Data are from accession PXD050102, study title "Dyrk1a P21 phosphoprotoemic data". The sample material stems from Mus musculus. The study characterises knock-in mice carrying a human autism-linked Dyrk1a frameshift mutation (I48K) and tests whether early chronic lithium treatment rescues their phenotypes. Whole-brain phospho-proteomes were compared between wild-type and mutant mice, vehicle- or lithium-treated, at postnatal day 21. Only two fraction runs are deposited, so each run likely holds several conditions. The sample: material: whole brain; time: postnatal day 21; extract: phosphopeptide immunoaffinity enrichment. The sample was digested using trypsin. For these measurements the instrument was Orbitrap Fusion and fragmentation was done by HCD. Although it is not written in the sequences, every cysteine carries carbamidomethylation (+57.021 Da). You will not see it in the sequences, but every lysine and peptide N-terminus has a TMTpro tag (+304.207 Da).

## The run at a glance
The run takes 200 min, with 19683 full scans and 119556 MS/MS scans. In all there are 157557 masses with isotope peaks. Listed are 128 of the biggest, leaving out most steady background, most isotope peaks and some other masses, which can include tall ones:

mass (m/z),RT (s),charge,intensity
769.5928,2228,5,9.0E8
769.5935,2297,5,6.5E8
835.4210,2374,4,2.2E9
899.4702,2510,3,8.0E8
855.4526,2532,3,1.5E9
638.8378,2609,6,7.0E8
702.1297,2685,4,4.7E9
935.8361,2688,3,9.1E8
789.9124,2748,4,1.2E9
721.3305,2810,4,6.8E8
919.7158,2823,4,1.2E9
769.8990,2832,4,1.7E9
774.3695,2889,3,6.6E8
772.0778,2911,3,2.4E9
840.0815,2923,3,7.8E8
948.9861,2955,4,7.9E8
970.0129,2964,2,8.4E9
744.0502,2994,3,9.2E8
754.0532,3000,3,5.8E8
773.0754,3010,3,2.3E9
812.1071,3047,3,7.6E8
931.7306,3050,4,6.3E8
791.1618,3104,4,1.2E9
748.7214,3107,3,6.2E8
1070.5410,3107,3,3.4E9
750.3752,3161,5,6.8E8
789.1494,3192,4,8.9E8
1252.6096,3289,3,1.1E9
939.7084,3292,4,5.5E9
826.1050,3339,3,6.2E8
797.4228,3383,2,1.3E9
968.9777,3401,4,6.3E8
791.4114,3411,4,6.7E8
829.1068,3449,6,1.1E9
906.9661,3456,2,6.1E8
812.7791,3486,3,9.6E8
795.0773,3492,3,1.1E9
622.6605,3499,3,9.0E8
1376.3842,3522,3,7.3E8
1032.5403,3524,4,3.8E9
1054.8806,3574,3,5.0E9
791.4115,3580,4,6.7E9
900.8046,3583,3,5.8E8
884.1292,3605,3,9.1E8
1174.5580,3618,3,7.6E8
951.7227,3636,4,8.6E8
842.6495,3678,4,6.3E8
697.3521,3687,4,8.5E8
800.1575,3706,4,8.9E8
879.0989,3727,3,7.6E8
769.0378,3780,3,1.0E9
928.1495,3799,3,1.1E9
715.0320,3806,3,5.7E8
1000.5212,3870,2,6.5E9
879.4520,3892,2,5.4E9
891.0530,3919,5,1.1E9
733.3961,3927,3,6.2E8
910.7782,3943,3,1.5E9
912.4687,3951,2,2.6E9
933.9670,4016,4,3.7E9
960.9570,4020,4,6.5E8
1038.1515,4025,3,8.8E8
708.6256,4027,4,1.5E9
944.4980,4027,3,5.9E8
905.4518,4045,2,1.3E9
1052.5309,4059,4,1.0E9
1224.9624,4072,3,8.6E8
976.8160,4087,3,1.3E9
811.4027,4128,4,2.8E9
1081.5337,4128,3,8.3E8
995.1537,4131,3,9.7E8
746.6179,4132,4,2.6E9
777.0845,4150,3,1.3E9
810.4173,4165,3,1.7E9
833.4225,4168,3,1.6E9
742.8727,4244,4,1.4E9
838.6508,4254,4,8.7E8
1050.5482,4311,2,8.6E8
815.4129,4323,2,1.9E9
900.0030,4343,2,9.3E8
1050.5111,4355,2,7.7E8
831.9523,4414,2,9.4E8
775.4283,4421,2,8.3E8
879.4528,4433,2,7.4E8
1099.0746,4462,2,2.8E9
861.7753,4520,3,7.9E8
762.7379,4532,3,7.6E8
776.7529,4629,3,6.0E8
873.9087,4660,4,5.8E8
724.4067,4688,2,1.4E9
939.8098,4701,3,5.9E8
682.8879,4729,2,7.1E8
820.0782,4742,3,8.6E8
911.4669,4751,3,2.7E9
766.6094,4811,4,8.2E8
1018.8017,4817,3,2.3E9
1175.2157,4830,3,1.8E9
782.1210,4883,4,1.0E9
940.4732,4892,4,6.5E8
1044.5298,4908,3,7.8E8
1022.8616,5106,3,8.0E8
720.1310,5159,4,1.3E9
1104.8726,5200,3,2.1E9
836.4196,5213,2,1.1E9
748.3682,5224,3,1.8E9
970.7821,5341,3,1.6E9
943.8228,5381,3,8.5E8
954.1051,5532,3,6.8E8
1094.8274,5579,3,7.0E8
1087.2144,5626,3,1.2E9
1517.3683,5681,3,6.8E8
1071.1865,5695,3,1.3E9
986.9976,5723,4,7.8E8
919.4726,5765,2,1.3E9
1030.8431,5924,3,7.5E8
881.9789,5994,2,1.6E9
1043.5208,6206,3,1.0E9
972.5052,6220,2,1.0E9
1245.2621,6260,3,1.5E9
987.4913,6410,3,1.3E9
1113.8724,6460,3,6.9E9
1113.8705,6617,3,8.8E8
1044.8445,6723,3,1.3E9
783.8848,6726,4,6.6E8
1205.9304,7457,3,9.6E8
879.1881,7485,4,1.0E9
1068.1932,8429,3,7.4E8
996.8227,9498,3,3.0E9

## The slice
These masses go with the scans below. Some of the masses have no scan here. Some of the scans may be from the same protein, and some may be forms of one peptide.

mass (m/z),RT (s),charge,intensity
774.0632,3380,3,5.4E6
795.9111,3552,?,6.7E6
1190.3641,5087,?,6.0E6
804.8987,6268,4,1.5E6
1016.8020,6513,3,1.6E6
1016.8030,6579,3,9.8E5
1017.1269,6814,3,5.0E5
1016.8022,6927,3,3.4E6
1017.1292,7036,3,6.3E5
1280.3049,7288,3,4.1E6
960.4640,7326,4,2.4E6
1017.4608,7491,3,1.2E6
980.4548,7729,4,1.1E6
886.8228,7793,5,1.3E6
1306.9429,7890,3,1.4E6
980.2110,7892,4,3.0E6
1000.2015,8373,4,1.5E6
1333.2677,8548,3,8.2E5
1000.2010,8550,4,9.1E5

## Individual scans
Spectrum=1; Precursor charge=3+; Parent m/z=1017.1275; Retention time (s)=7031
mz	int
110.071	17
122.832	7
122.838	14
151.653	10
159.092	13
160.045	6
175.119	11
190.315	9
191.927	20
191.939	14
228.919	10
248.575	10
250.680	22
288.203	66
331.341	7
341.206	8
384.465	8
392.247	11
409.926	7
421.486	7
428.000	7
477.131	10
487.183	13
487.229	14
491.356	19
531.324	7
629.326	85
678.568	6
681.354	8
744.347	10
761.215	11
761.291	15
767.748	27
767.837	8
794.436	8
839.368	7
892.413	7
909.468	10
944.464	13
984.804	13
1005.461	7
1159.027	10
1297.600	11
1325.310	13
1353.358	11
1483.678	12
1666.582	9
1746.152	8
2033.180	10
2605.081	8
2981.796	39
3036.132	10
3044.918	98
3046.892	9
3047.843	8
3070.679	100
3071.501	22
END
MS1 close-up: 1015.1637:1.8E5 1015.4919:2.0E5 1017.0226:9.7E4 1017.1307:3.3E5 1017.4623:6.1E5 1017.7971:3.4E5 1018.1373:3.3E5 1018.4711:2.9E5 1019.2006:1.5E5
ID: SGS[Phospho]YLN[Deamidated]SSINSAWSEHSLDPEDIR, 80% or SGS[Phospho]YLNSSIN[Deamidated]SAWSEHSLDPEDIR, 5% or something unlisted, 15%
Protein: Metabotropic glycine receptor (Gpr158, Q8C419)
Labelled peaks, assuming the first: y5 629.33, y2 288.20, immonium H 110.07, immonium W 159.09, y8 944.46, y12 1483.68, y1 175.12, y11 1297.60, b1 392.25, y6 744.35, b6-H3PO4 909.47, b4-H3PO4 681.35, b5-H3PO4 794.44, b5 892.41

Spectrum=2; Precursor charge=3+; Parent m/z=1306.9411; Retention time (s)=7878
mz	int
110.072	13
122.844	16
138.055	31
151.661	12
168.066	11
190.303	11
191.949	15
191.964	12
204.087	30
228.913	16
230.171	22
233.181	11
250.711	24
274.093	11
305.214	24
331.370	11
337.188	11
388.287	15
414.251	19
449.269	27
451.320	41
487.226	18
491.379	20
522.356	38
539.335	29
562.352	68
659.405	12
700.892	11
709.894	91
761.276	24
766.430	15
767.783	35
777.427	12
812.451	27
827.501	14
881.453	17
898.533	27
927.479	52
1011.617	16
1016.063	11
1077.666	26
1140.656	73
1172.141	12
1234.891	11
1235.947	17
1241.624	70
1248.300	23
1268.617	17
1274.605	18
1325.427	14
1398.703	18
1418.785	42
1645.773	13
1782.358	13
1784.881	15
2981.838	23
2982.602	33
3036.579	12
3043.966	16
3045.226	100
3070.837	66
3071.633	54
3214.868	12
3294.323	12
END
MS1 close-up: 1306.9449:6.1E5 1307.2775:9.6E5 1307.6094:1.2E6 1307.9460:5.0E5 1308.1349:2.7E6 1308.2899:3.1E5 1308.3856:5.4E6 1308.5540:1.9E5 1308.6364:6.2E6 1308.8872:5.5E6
ID: SGSYLN[Deamidated]S[Phospho]S[Phospho]INSAWSEHSLDPEDIRDELK, 50% or something unlisted, 50%
Protein: Metabotropic glycine receptor (Gpr158, Q8C419), if the peptide is right
Labelled peaks: y9++ 709.89, b6 927.48, y9 1418.79, y1 451.32, y6++ 539.34, b5 812.45, b2 449.27, y6 1077.67, intact tag 305.21, immonium H 110.07, y9-H2O++ 700.89

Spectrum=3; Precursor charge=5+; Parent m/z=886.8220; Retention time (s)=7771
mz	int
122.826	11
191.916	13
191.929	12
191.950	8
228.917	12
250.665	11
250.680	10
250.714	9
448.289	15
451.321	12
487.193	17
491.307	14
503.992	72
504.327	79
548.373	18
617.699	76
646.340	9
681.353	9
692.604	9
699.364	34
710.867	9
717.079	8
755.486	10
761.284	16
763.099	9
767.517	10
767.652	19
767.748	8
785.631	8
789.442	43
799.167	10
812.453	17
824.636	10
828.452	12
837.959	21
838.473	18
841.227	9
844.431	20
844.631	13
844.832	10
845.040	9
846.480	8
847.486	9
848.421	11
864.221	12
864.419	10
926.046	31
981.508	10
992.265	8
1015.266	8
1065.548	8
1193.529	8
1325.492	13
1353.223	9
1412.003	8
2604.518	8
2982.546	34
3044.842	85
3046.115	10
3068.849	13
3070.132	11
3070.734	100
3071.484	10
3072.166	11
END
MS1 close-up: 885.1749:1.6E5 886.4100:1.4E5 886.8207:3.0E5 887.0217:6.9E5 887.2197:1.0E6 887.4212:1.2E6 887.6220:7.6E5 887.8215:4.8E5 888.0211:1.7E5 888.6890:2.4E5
ID: SGSYLNS[Phospho]S[Phospho]INS[Phospho]AWSEHSLDPEDIRDELKK, 35% or something unlisted, 65%
Protein: Metabotropic glycine receptor (Gpr158, Q8C419), if the peptide is right
Labelled peaks: y7+++ 13C 504.33, y10+++ 617.70, y7+++ 503.99, b4 699.36, y10++ 926.05, b5 812.45, y1 451.32, y7++ 755.49, b4-H2O 681.35, y17++ 1353.22

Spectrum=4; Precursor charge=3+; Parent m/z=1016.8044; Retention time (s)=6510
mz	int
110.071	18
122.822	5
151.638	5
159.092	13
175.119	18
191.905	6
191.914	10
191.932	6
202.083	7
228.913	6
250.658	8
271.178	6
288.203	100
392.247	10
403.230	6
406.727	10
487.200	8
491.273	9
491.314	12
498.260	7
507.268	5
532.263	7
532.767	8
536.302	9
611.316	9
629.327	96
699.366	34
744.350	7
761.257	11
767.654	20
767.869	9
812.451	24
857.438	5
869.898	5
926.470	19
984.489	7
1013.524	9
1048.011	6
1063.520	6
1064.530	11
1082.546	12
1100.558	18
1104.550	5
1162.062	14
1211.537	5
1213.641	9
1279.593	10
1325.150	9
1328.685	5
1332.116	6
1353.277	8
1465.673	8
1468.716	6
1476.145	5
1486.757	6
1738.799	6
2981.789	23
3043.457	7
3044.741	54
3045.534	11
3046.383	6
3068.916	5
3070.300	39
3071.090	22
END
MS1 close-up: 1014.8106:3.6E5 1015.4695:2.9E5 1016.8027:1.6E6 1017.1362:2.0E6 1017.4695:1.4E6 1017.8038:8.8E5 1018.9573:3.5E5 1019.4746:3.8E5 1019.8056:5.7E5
ID: SGSYLNSSINSAWSEHS[Phospho]LDPEDIR, 99%
Protein: Metabotropic glycine receptor (Gpr158, Q8C419)
Labelled peaks: y2 288.20, y5 629.33, b4 699.37, b5 812.45, b8 1100.56, immonium H 110.07, y1 175.12, immonium W 159.09, b8-H2O 1082.55, b1 392.25, y11-H3PO4 1279.59, b3 536.30, y5-H2O 611.32, b7 1013.52, b9 1213.64, y12-H3PO4 1465.67, internal NS 202.08, y6 744.35, b12-NH3 1468.72, y3 403.23, b22-H3PO4++ 1332.12, y9-H3PO4 1063.52, y2-NH3 271.18, y7 857.44

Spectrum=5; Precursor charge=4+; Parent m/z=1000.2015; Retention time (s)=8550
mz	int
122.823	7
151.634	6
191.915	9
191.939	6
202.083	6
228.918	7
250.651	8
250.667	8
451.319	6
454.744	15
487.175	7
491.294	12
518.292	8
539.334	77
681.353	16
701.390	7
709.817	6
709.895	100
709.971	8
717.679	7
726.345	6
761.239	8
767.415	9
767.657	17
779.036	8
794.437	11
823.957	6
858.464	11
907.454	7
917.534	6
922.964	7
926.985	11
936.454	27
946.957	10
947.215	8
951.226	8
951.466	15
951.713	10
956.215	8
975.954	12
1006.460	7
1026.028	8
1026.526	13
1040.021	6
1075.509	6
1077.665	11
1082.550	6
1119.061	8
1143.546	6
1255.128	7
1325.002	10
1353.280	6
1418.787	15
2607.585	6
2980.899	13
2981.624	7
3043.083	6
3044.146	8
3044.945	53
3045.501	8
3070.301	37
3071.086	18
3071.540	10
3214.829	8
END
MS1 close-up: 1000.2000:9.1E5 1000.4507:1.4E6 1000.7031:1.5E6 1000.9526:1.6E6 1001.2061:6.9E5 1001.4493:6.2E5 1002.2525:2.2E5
ID: SGS[Phospho]YLNSSINS[Phospho]AWSEHS[Phospho]LDPEDIRDELK, 30% or SGS[Phospho]YLNSSINSAWS[Phospho]EHS[Phospho]LDPEDIRDELK, 30% or S[Phospho]GSYLNSSINS[Phospho]AWSEHS[Phospho]LDPEDIRDELK, 10% or S[Phospho]GSYLNSSINSAWS[Phospho]EHS[Phospho]LDPEDIRDELK, 10% or something unlisted, 20%
Protein: Metabotropic glycine receptor (Gpr158, Q8C419), if the peptide is right
Labelled peaks, assuming the first: y9++ 709.90, y6++ 539.33, b4-H3PO4 681.35, y9 1418.79, b5-H3PO4 794.44, y13-H3PO4++ 926.99, y12-H3PO4++ 858.46, y6 1077.67, y10++ 767.42, b3-H3PO4 518.29, y9-NH3++ 701.39, b6 1006.46, y12++ 907.45, y1 451.32, b8-H3PO4 1082.55, y11++ 823.96, y15-NH3++ 1075.51, internal PEDIRD 726.35

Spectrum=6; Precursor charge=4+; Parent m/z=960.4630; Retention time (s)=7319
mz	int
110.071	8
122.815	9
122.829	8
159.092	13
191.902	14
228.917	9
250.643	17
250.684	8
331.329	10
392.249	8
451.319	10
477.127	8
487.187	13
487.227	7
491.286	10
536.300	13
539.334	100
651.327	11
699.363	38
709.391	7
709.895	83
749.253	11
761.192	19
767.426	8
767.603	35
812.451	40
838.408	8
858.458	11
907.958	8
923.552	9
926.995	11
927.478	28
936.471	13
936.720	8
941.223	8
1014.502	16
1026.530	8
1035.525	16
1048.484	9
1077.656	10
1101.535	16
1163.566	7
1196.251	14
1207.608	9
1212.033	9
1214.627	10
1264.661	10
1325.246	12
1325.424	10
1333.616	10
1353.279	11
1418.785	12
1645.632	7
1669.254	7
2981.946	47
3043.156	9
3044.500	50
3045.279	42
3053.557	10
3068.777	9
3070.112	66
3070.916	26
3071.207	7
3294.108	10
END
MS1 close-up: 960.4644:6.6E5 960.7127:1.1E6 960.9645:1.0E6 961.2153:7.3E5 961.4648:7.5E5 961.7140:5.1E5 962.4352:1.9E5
Against scan 4, this peptide measures about 790.43 Da heavier. The peaks in common include scan 4's b1, b3, b4 and b5.
ID: SGSYLN[Deamidated]S[Phospho]SINSAWSEHSLDPEDIRDELK, 55% or SGSYLNSSINSAWSEHS[Phospho]LDPEDIRDELK picked at isotope +1, 25% or something unlisted, 20%
Protein: Metabotropic glycine receptor (Gpr158, Q8C419)
Labelled peaks, assuming the first: y6++ 539.33, y9++ 709.90, b5 812.45, b4 699.36, b6 927.48, y15-NH3++ 1035.53, immonium W 159.09, b3 536.30, y9 1418.79, y13-H2O++ 927.00, y12-H2O++ 858.46, y1 451.32, y6 1077.66, y18-NH3++ 1207.61, immonium H 110.07, b1 392.25

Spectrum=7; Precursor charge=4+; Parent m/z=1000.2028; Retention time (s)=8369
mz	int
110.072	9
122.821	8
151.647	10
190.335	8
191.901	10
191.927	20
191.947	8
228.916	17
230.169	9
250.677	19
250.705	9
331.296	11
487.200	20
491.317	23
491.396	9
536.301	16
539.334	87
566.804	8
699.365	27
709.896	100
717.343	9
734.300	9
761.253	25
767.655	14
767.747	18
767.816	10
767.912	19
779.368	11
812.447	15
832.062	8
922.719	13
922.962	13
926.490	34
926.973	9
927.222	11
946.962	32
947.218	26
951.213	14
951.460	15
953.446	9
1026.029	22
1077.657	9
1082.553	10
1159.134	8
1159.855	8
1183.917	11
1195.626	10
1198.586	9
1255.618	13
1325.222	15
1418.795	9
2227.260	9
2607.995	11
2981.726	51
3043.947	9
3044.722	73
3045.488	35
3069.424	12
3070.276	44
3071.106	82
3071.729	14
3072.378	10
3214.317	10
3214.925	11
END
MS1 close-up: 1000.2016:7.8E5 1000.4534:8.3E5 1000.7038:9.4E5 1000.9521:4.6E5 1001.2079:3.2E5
ID: SGSYLNSS[Phospho]INS[Phospho]AWS[Phospho]EHSLDPEDIRDELK, 15% or SGSYLNSS[Phospho]INSAWS[Phospho]EHS[Phospho]LDPEDIRDELK, 15% or SGSYLNSS[Phospho]INS[Phospho]AWSEHS[Phospho]LDPEDIRDELK, 15% or SGSYLNS[Phospho]SINS[Phospho]AWS[Phospho]EHSLDPEDIRDELK, 15% or something unlisted, 40%
Protein: Metabotropic glycine receptor (Gpr158, Q8C419), if the peptide is right
Labelled peaks, assuming the first: y9++ 709.90, y6++ 539.33, b6 926.49, b4 699.37, b3 536.30, b5 812.45, b9-H3PO4 1195.63, b8-H3PO4 1082.55, y9 1418.80, y6 1077.66, immonium H 110.07

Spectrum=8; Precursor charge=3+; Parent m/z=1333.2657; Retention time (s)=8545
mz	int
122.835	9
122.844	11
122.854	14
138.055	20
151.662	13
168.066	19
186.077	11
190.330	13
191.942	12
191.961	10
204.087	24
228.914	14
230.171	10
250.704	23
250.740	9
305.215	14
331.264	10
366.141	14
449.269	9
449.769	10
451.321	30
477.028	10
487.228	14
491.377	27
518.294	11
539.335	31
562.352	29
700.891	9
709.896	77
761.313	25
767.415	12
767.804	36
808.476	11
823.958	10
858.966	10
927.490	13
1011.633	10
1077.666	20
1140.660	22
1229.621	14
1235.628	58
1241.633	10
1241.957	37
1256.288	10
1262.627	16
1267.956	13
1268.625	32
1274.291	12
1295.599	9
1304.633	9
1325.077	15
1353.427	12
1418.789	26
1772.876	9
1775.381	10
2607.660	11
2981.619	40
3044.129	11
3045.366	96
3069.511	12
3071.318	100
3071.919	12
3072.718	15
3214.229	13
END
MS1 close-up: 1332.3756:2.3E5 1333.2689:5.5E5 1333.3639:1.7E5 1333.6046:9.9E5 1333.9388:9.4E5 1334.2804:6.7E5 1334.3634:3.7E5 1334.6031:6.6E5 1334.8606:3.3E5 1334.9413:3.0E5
ID: SGS[Phospho]Y[Phospho]LNS[Phospho]SINSAWSEHSLDPEDIRDELK, 20% or SGS[Phospho]Y[Phospho]LNSS[Phospho]INSAWSEHSLDPEDIRDELK, 10% or SGS[Phospho]Y[Phospho]LNSSINSAWS[Phospho]EHSLDPEDIRDELK, 10% or SGS[Phospho]Y[Phospho]LNSSINS[Phospho]AWSEHSLDPEDIRDELK, 10% or something unlisted, 50%
Protein: Metabotropic glycine receptor (Gpr158, Q8C419), if the peptide is right
Labelled peaks, assuming the first: y9++ 709.90, y6++ 539.34, y1 451.32, y9 1418.79, y6 1077.67, intact tag 305.22, y13-NH3++ 927.49, y10++ 767.42, y4 808.48, b3-H3PO4 518.29, y11++ 823.96, b2 449.27, y9-H2O++ 700.89

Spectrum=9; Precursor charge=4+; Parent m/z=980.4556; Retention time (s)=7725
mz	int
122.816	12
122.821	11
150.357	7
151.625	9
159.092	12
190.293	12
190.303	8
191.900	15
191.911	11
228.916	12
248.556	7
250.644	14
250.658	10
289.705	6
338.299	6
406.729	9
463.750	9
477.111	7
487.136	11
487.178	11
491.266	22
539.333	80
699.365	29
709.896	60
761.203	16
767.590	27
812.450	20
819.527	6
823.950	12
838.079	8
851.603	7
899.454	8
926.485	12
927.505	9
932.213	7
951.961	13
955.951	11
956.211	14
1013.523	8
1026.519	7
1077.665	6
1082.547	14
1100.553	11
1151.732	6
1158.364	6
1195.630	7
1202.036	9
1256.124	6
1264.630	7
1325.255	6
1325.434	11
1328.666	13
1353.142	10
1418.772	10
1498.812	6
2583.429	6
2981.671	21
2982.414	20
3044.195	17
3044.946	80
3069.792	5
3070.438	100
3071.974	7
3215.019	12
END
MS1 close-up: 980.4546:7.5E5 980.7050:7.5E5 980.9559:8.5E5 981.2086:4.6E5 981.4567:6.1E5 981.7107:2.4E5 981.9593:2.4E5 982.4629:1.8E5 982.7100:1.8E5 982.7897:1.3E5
Relative to scan 4, the neutral mass is about 870.40 Da heavier. Shared peaks include that scan's b4, b5, b7 and b8.
ID: SGSYLNSSIN[Deamidated]S[Phospho]AWS[Phospho]EHSLDPEDIRDELK, 70% or SGSYLNSSINS[Phospho]AWS[Phospho]EHSLDPEDIRDELK picked at isotope +1, 5% or SGSYLNSSINS[Phospho]AWSEHS[Phospho]LDPEDIRDELK picked at isotope +1, 5% or something unlisted, 20%
Protein: Metabotropic glycine receptor (Gpr158, Q8C419)
Labelled peaks, assuming the first: y6++ 539.33, y9++ 709.90, b4 699.37, b5 812.45, b8-H2O 1082.55, precursor-H3PO4++++ 13C 956.21, b10 1328.67, b6 926.49, immonium W 159.09, y11++ 823.95, b8 1100.55, precursor-H3PO4++++ 955.95, y9 1418.77, b19-H3PO4++ 1202.04, b7 1013.52, b9-H2O 1195.63, y6 1077.67

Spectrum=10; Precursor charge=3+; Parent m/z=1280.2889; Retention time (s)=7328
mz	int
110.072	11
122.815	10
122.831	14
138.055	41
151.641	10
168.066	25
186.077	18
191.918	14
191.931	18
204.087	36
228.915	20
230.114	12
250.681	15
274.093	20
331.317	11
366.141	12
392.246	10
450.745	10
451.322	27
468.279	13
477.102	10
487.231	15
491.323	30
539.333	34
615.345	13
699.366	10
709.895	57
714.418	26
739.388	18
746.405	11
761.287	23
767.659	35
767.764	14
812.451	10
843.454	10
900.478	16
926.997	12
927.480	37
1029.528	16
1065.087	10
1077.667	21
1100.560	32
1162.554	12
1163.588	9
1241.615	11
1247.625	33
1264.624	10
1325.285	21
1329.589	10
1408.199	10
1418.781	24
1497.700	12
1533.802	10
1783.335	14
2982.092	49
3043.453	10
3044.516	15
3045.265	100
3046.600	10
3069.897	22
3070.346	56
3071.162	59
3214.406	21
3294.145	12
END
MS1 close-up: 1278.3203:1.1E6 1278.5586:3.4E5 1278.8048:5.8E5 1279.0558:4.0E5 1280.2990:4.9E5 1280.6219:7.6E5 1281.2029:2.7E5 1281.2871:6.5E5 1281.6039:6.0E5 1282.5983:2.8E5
ID: SGSYLNSSINSAWSEHS[Phospho]LDPEDIRDELK picked at isotope +1, 75% or SGSYLNSSIN[Deamidated]S[Phospho]AWSEHSLDPEDIRDELK, 5% or SGSYLNSSINSAWS[Phospho]EHSLDPEDIRDELK picked at isotope +1, 5% or something unlisted, 15%
Protein: Metabotropic glycine receptor (Gpr158, Q8C419)
Labelled peaks, assuming the first: y9++ 709.90, y6++ 539.33, b8 1100.56, y1 451.32, y9 1418.78, y6 1077.67, y13-H3PO4++ 927.00, immonium H 110.07, b4 699.37, b1 392.25, b5 812.45, y10 1533.80, y17-H3PO4++ 1163.59

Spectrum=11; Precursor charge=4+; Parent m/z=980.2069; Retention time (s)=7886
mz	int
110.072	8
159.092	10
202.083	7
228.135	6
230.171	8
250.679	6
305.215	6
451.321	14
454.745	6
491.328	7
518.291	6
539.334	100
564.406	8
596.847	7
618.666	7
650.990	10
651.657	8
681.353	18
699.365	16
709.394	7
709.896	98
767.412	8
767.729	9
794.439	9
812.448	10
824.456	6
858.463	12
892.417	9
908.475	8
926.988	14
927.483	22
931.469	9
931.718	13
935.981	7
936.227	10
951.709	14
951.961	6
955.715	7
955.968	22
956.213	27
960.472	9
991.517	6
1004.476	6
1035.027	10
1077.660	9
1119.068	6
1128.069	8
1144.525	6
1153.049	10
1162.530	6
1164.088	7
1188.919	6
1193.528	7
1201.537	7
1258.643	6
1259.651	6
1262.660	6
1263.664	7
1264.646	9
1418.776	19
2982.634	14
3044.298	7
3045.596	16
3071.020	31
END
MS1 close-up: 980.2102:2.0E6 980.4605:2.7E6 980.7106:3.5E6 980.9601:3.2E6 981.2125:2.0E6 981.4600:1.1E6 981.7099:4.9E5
ID: SGS[Phospho]YLNSSINSAWSEHS[Phospho]LDPEDIRDELK, 60% or S[Phospho]GSYLNSSINSAWSEHS[Phospho]LDPEDIRDELK, 20% or SGSYLNS[Phospho]SINSAWSEHS[Phospho]LDPEDIRDELK, 10% or SGSYLNSS[Phospho]INSAWSEHS[Phospho]LDPEDIRDELK, 5%
Protein: Metabotropic glycine receptor (Gpr158, Q8C419)
Labelled peaks, assuming the first: y6++ 539.33, y9++ 709.90, precursor-H3PO4++++ 13C2 956.21, y13-H3PO4++ 13C 927.48, precursor-H3PO4++++ 13C 955.97, y9 1418.78, b4-H3PO4 681.35, y1 451.32, y13-H3PO4++ 926.99, y12-H3PO4++ 858.46, y13+++ 650.99, y15-H3PO4++ 1035.03, immonium W 159.09, b5-H3PO4 794.44, y6 1077.66, b5 892.42, y16-H3PO4++ 1128.07, y10++ 767.41, immonium H 110.07, y2 564.41, b6-H3PO4 908.48, b19-H3PO4++ 1201.54, precursor-H3PO4++++ 955.72, internal NS 202.08, y7++ 596.85, b3-H3PO4 518.29, y14-H3PO4++ 991.52, intact tag 305.22, internal LN 228.14

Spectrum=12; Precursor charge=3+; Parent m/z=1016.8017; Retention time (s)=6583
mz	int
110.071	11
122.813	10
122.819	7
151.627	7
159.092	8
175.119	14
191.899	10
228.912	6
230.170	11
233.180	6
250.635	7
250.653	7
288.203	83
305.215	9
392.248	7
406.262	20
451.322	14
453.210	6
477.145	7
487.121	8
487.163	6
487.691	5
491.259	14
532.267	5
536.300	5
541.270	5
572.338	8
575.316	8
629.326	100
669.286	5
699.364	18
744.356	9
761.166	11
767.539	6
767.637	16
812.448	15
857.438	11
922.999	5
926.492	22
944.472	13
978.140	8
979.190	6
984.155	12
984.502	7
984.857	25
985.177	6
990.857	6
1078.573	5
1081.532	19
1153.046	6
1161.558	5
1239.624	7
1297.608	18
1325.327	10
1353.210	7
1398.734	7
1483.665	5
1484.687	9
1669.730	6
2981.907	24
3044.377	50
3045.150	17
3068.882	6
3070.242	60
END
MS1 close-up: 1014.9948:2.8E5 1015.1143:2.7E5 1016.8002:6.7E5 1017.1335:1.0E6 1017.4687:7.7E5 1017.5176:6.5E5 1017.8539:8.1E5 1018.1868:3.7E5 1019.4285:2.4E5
ID: SGSYLNSS[Phospho]INSAWSEHSLDPEDIR, 40% or SGSYLNS[Phospho]SINSAWSEHSLDPEDIR, 40% or SGSYLNSSINS[Phospho]AWSEHSLDPEDIR, 15%
Protein: Metabotropic glycine receptor (Gpr158, Q8C419)
Labelled peaks, assuming the first: y5 629.33, y2 288.20, b6 926.49, y9 1081.53, y11 1297.61, b4 699.36, b5 812.45, y1 175.12, y8 944.47, precursor-H3PO4+++ 984.16, y7 857.44, immonium H 110.07, intact tag 305.22, y6 744.36, immonium W 159.09, b1 392.25, internal HSLD 453.21, b19-H3PO4++ 1161.56, y9++ 541.27, y4 532.27, b3 536.30

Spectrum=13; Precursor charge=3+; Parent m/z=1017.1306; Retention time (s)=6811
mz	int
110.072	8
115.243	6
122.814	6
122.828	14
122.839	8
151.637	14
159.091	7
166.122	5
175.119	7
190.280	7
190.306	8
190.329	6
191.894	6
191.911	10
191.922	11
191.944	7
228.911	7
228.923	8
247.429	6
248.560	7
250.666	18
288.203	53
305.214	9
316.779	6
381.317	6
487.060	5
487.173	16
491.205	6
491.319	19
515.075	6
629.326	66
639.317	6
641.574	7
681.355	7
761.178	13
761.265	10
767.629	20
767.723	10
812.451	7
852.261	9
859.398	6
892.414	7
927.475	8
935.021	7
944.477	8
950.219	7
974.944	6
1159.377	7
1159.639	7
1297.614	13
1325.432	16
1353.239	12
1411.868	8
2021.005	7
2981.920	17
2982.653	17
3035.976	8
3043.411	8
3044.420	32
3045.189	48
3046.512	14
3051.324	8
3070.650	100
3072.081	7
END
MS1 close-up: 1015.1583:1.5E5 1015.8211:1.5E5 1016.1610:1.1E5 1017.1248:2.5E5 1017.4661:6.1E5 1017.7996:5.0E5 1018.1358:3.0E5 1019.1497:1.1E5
Against scan 4, the neutral mass is about 0.98 Da heavier. Recurring here: that scan's b5, y1, y2 and y5.
ID: SGSYLN[Deamidated]SSINS[Phospho]AWSEHSLDPEDIR, 55% or SGSYLNS[Phospho]SINSAWSEHSLDPEDIR picked at isotope +1, 10% or S[Phospho]GSYLNSSINSAWSEHSLDPEDIR picked at isotope +1, 10% or SGS[Phospho]YLNSSINSAWSEHSLDPEDIR picked at isotope +1, 5% or something unlisted, 20%
Protein: Metabotropic glycine receptor (Gpr158, Q8C419), if the peptide is right
Labelled peaks, assuming the first: y5 629.33, y2 288.20, y11 1297.61, intact tag 305.21, y8 944.48, b6 927.48, immonium H 110.07, immonium W 159.09, b5 812.45, y1 175.12, b4-H2O 681.36, y16++ 974.94

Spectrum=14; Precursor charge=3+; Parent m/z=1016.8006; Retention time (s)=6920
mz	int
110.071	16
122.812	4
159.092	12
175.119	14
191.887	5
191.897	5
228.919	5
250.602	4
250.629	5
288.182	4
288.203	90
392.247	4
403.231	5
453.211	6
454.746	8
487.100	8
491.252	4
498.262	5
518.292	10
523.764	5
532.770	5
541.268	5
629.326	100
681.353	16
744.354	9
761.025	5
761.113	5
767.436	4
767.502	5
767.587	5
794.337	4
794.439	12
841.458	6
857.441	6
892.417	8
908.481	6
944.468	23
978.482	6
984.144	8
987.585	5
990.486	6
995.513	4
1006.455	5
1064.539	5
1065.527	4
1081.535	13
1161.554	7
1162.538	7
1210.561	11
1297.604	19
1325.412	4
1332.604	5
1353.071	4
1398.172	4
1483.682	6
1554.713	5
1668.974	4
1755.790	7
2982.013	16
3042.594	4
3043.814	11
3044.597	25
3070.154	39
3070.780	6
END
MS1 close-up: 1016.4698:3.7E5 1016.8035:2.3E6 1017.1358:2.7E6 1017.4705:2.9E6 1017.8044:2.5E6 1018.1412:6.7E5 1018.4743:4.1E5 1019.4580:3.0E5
The same precursor as scan 4, but 7 min later. A modification may sit on another residue here, which would move the fragments between the two sites. The peaks in common include that scan's b1, y1, y2, y3, y5, y6 and y7.
ID: SGS[Phospho]YLNSSINSAWSEHSLDPEDIR, 95%
Protein: Metabotropic glycine receptor (Gpr158, Q8C419)
Labelled peaks: y5 629.33, y2 288.20, y8 944.47, y11 1297.60, b4-H3PO4 681.35, immonium H 110.07, y1 175.12, y9 1081.54, immonium W 159.09, b5-H3PO4 794.44, y10 1210.56, b3-H3PO4 518.29, y6 744.35, precursor-H3PO4+++ 984.14, b5 892.42, b19-H3PO4++ 1161.55, y15 1755.79, b6-H3PO4 908.48, y12 1483.68, internal HSLD 453.21, y7 857.44, y3 403.23, y9++ 541.27, b6 1006.46, y13 1554.71, b1 392.25, b7-H3PO4 995.51

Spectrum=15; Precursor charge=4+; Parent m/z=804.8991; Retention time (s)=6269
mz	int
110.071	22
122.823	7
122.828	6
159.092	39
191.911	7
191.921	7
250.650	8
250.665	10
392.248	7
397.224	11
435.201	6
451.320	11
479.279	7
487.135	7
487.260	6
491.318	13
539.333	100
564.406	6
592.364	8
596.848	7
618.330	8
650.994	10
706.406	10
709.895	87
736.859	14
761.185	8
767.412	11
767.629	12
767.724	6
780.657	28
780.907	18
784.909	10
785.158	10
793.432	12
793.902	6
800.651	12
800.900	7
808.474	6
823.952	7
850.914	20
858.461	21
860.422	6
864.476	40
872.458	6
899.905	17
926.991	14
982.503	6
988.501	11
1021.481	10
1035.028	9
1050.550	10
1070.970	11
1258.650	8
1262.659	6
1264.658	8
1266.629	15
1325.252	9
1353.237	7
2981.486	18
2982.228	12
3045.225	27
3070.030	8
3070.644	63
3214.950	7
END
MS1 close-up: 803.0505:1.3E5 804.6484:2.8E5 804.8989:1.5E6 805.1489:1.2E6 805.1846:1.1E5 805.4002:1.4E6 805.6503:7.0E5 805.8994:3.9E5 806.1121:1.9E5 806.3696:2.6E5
ID: SSINSAWSEHS[Phospho]LDPEDIRDELK, 99%
Protein: Metabotropic glycine receptor (Gpr158, Q8C419)
Labelled peaks: y6++ 539.33, y9++ 709.90, b6 864.48, immonium W 159.09, immonium H 110.07, y12-H3PO4++ 858.46, b13-H3PO4++ 850.91, b13++ 899.91, b9 1266.63, y13-H3PO4++ 926.99, b11-H3PO4++ 736.86, b5 793.43, precursor-NH3++++ 800.65, y10++ 767.41, y1 451.32, b16-H3PO4++ 1021.48, b7 1050.55, y13+++ 650.99, b4 706.41, y15-H3PO4++ 1035.03, b3 592.36, y7++ 596.85, precursor-NH3++++ 13C 800.90, b1 392.25, y11++ 823.95, b2 479.28, y4 808.47, y2 564.41

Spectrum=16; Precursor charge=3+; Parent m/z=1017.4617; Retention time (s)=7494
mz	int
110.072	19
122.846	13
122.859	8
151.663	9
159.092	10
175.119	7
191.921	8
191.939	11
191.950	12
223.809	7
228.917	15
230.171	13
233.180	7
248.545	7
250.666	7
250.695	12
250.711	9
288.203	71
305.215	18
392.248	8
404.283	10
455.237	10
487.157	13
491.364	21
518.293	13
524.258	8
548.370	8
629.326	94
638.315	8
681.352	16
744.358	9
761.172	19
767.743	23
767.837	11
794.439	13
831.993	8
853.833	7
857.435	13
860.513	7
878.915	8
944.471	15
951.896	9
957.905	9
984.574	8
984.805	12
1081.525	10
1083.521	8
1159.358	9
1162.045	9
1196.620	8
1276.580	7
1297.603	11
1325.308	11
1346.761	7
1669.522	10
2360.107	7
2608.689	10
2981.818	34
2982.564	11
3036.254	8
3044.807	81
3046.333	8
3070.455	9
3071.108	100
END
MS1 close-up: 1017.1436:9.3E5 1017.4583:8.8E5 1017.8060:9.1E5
ID: SGS[Phospho]YLN[Deamidated]SSINSAWSEHSLDPEDIR picked at isotope +1, 90%
Protein: Metabotropic glycine receptor (Gpr158, Q8C419)
Labelled peaks: y5 629.33, y2 288.20, immonium H 110.07, intact tag 305.22, b4-H3PO4 681.35, y8 944.47, b3-H3PO4 518.29, b5-H3PO4 794.44, y7 857.44, y11 1297.60, immonium W 159.09, y9 1081.53, b19-H3PO4++ 1162.05, y6 744.36, b8-H3PO4 1083.52, b9-H3PO4 1196.62, b1 392.25, y1 175.12, b9-H2O 1276.58

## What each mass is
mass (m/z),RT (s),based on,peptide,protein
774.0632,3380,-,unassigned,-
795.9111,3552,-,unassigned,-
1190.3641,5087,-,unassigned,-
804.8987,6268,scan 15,SSINSAWSEHS[Phospho]LDPEDIRDELK,Gpr158
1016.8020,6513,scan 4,SGSYLNSSINSAWSEHS[Phospho]LDPEDIR,Gpr158
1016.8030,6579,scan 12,SGSYLNSS[Phospho]INSAWSEHSLDPEDIR (site uncertain),Gpr158
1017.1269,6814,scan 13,SGSYLN[Deamidated]SSINS[Phospho]AWSEHSLDPEDIR (uncertain),"Gpr158, if the peptide is right"
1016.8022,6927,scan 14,SGS[Phospho]YLNSSINSAWSEHSLDPEDIR,Gpr158
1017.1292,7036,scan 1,SGS[Phospho]YLN[Deamidated]SSINSAWSEHSLDPEDIR (uncertain),Gpr158
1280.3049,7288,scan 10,SGSYLNSSINSAWSEHS[Phospho]LDPEDIRDELK picked at isotope +1 (modification uncertain),Gpr158
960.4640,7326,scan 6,SGSYLN[Deamidated]S[Phospho]SINSAWSEHSLDPEDIRDELK (modification uncertain),Gpr158
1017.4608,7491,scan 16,SGS[Phospho]YLN[Deamidated]SSINSAWSEHSLDPEDIR picked at isotope +1,Gpr158
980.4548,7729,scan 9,SGSYLNSSIN[Deamidated]S[Phospho]AWS[Phospho]EHSLDPEDIRDELK (modification uncertain),Gpr158
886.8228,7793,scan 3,SGSYLNS[Phospho]S[Phospho]INS[Phospho]AWSEHSLDPEDIRDELKK (only a guess),"Gpr158, if the peptide is right"
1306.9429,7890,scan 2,SGSYLN[Deamidated]S[Phospho]S[Phospho]INSAWSEHSLDPEDIRDELK (only a guess),"Gpr158, if the peptide is right"
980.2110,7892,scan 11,SGS[Phospho]YLNSSINSAWSEHS[Phospho]LDPEDIRDELK (site uncertain),Gpr158
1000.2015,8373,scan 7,SGSYLNSS[Phospho]INS[Phospho]AWS[Phospho]EHSLDPEDIRDELK (only a guess),"Gpr158, if the peptide is right"
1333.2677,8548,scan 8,SGS[Phospho]Y[Phospho]LNS[Phospho]SINSAWSEHSLDPEDIRDELK (only a guess),"Gpr158, if the peptide is right"
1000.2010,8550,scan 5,SGS[Phospho]YLNSSINS[Phospho]AWSEHS[Phospho]LDPEDIRDELK (only a guess),"Gpr158, if the peptide is right"

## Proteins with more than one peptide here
- Scans 1, 4, 6, 9, 10, 11, 12, 14, 15 and 16: 3 peptides of Metabotropic glycine receptor (Gpr158, Q8C419). These scans cover residues 692-719 of its 1200 residues. Scans 2, 3, 5, 7, 8 and 13 may belong here too.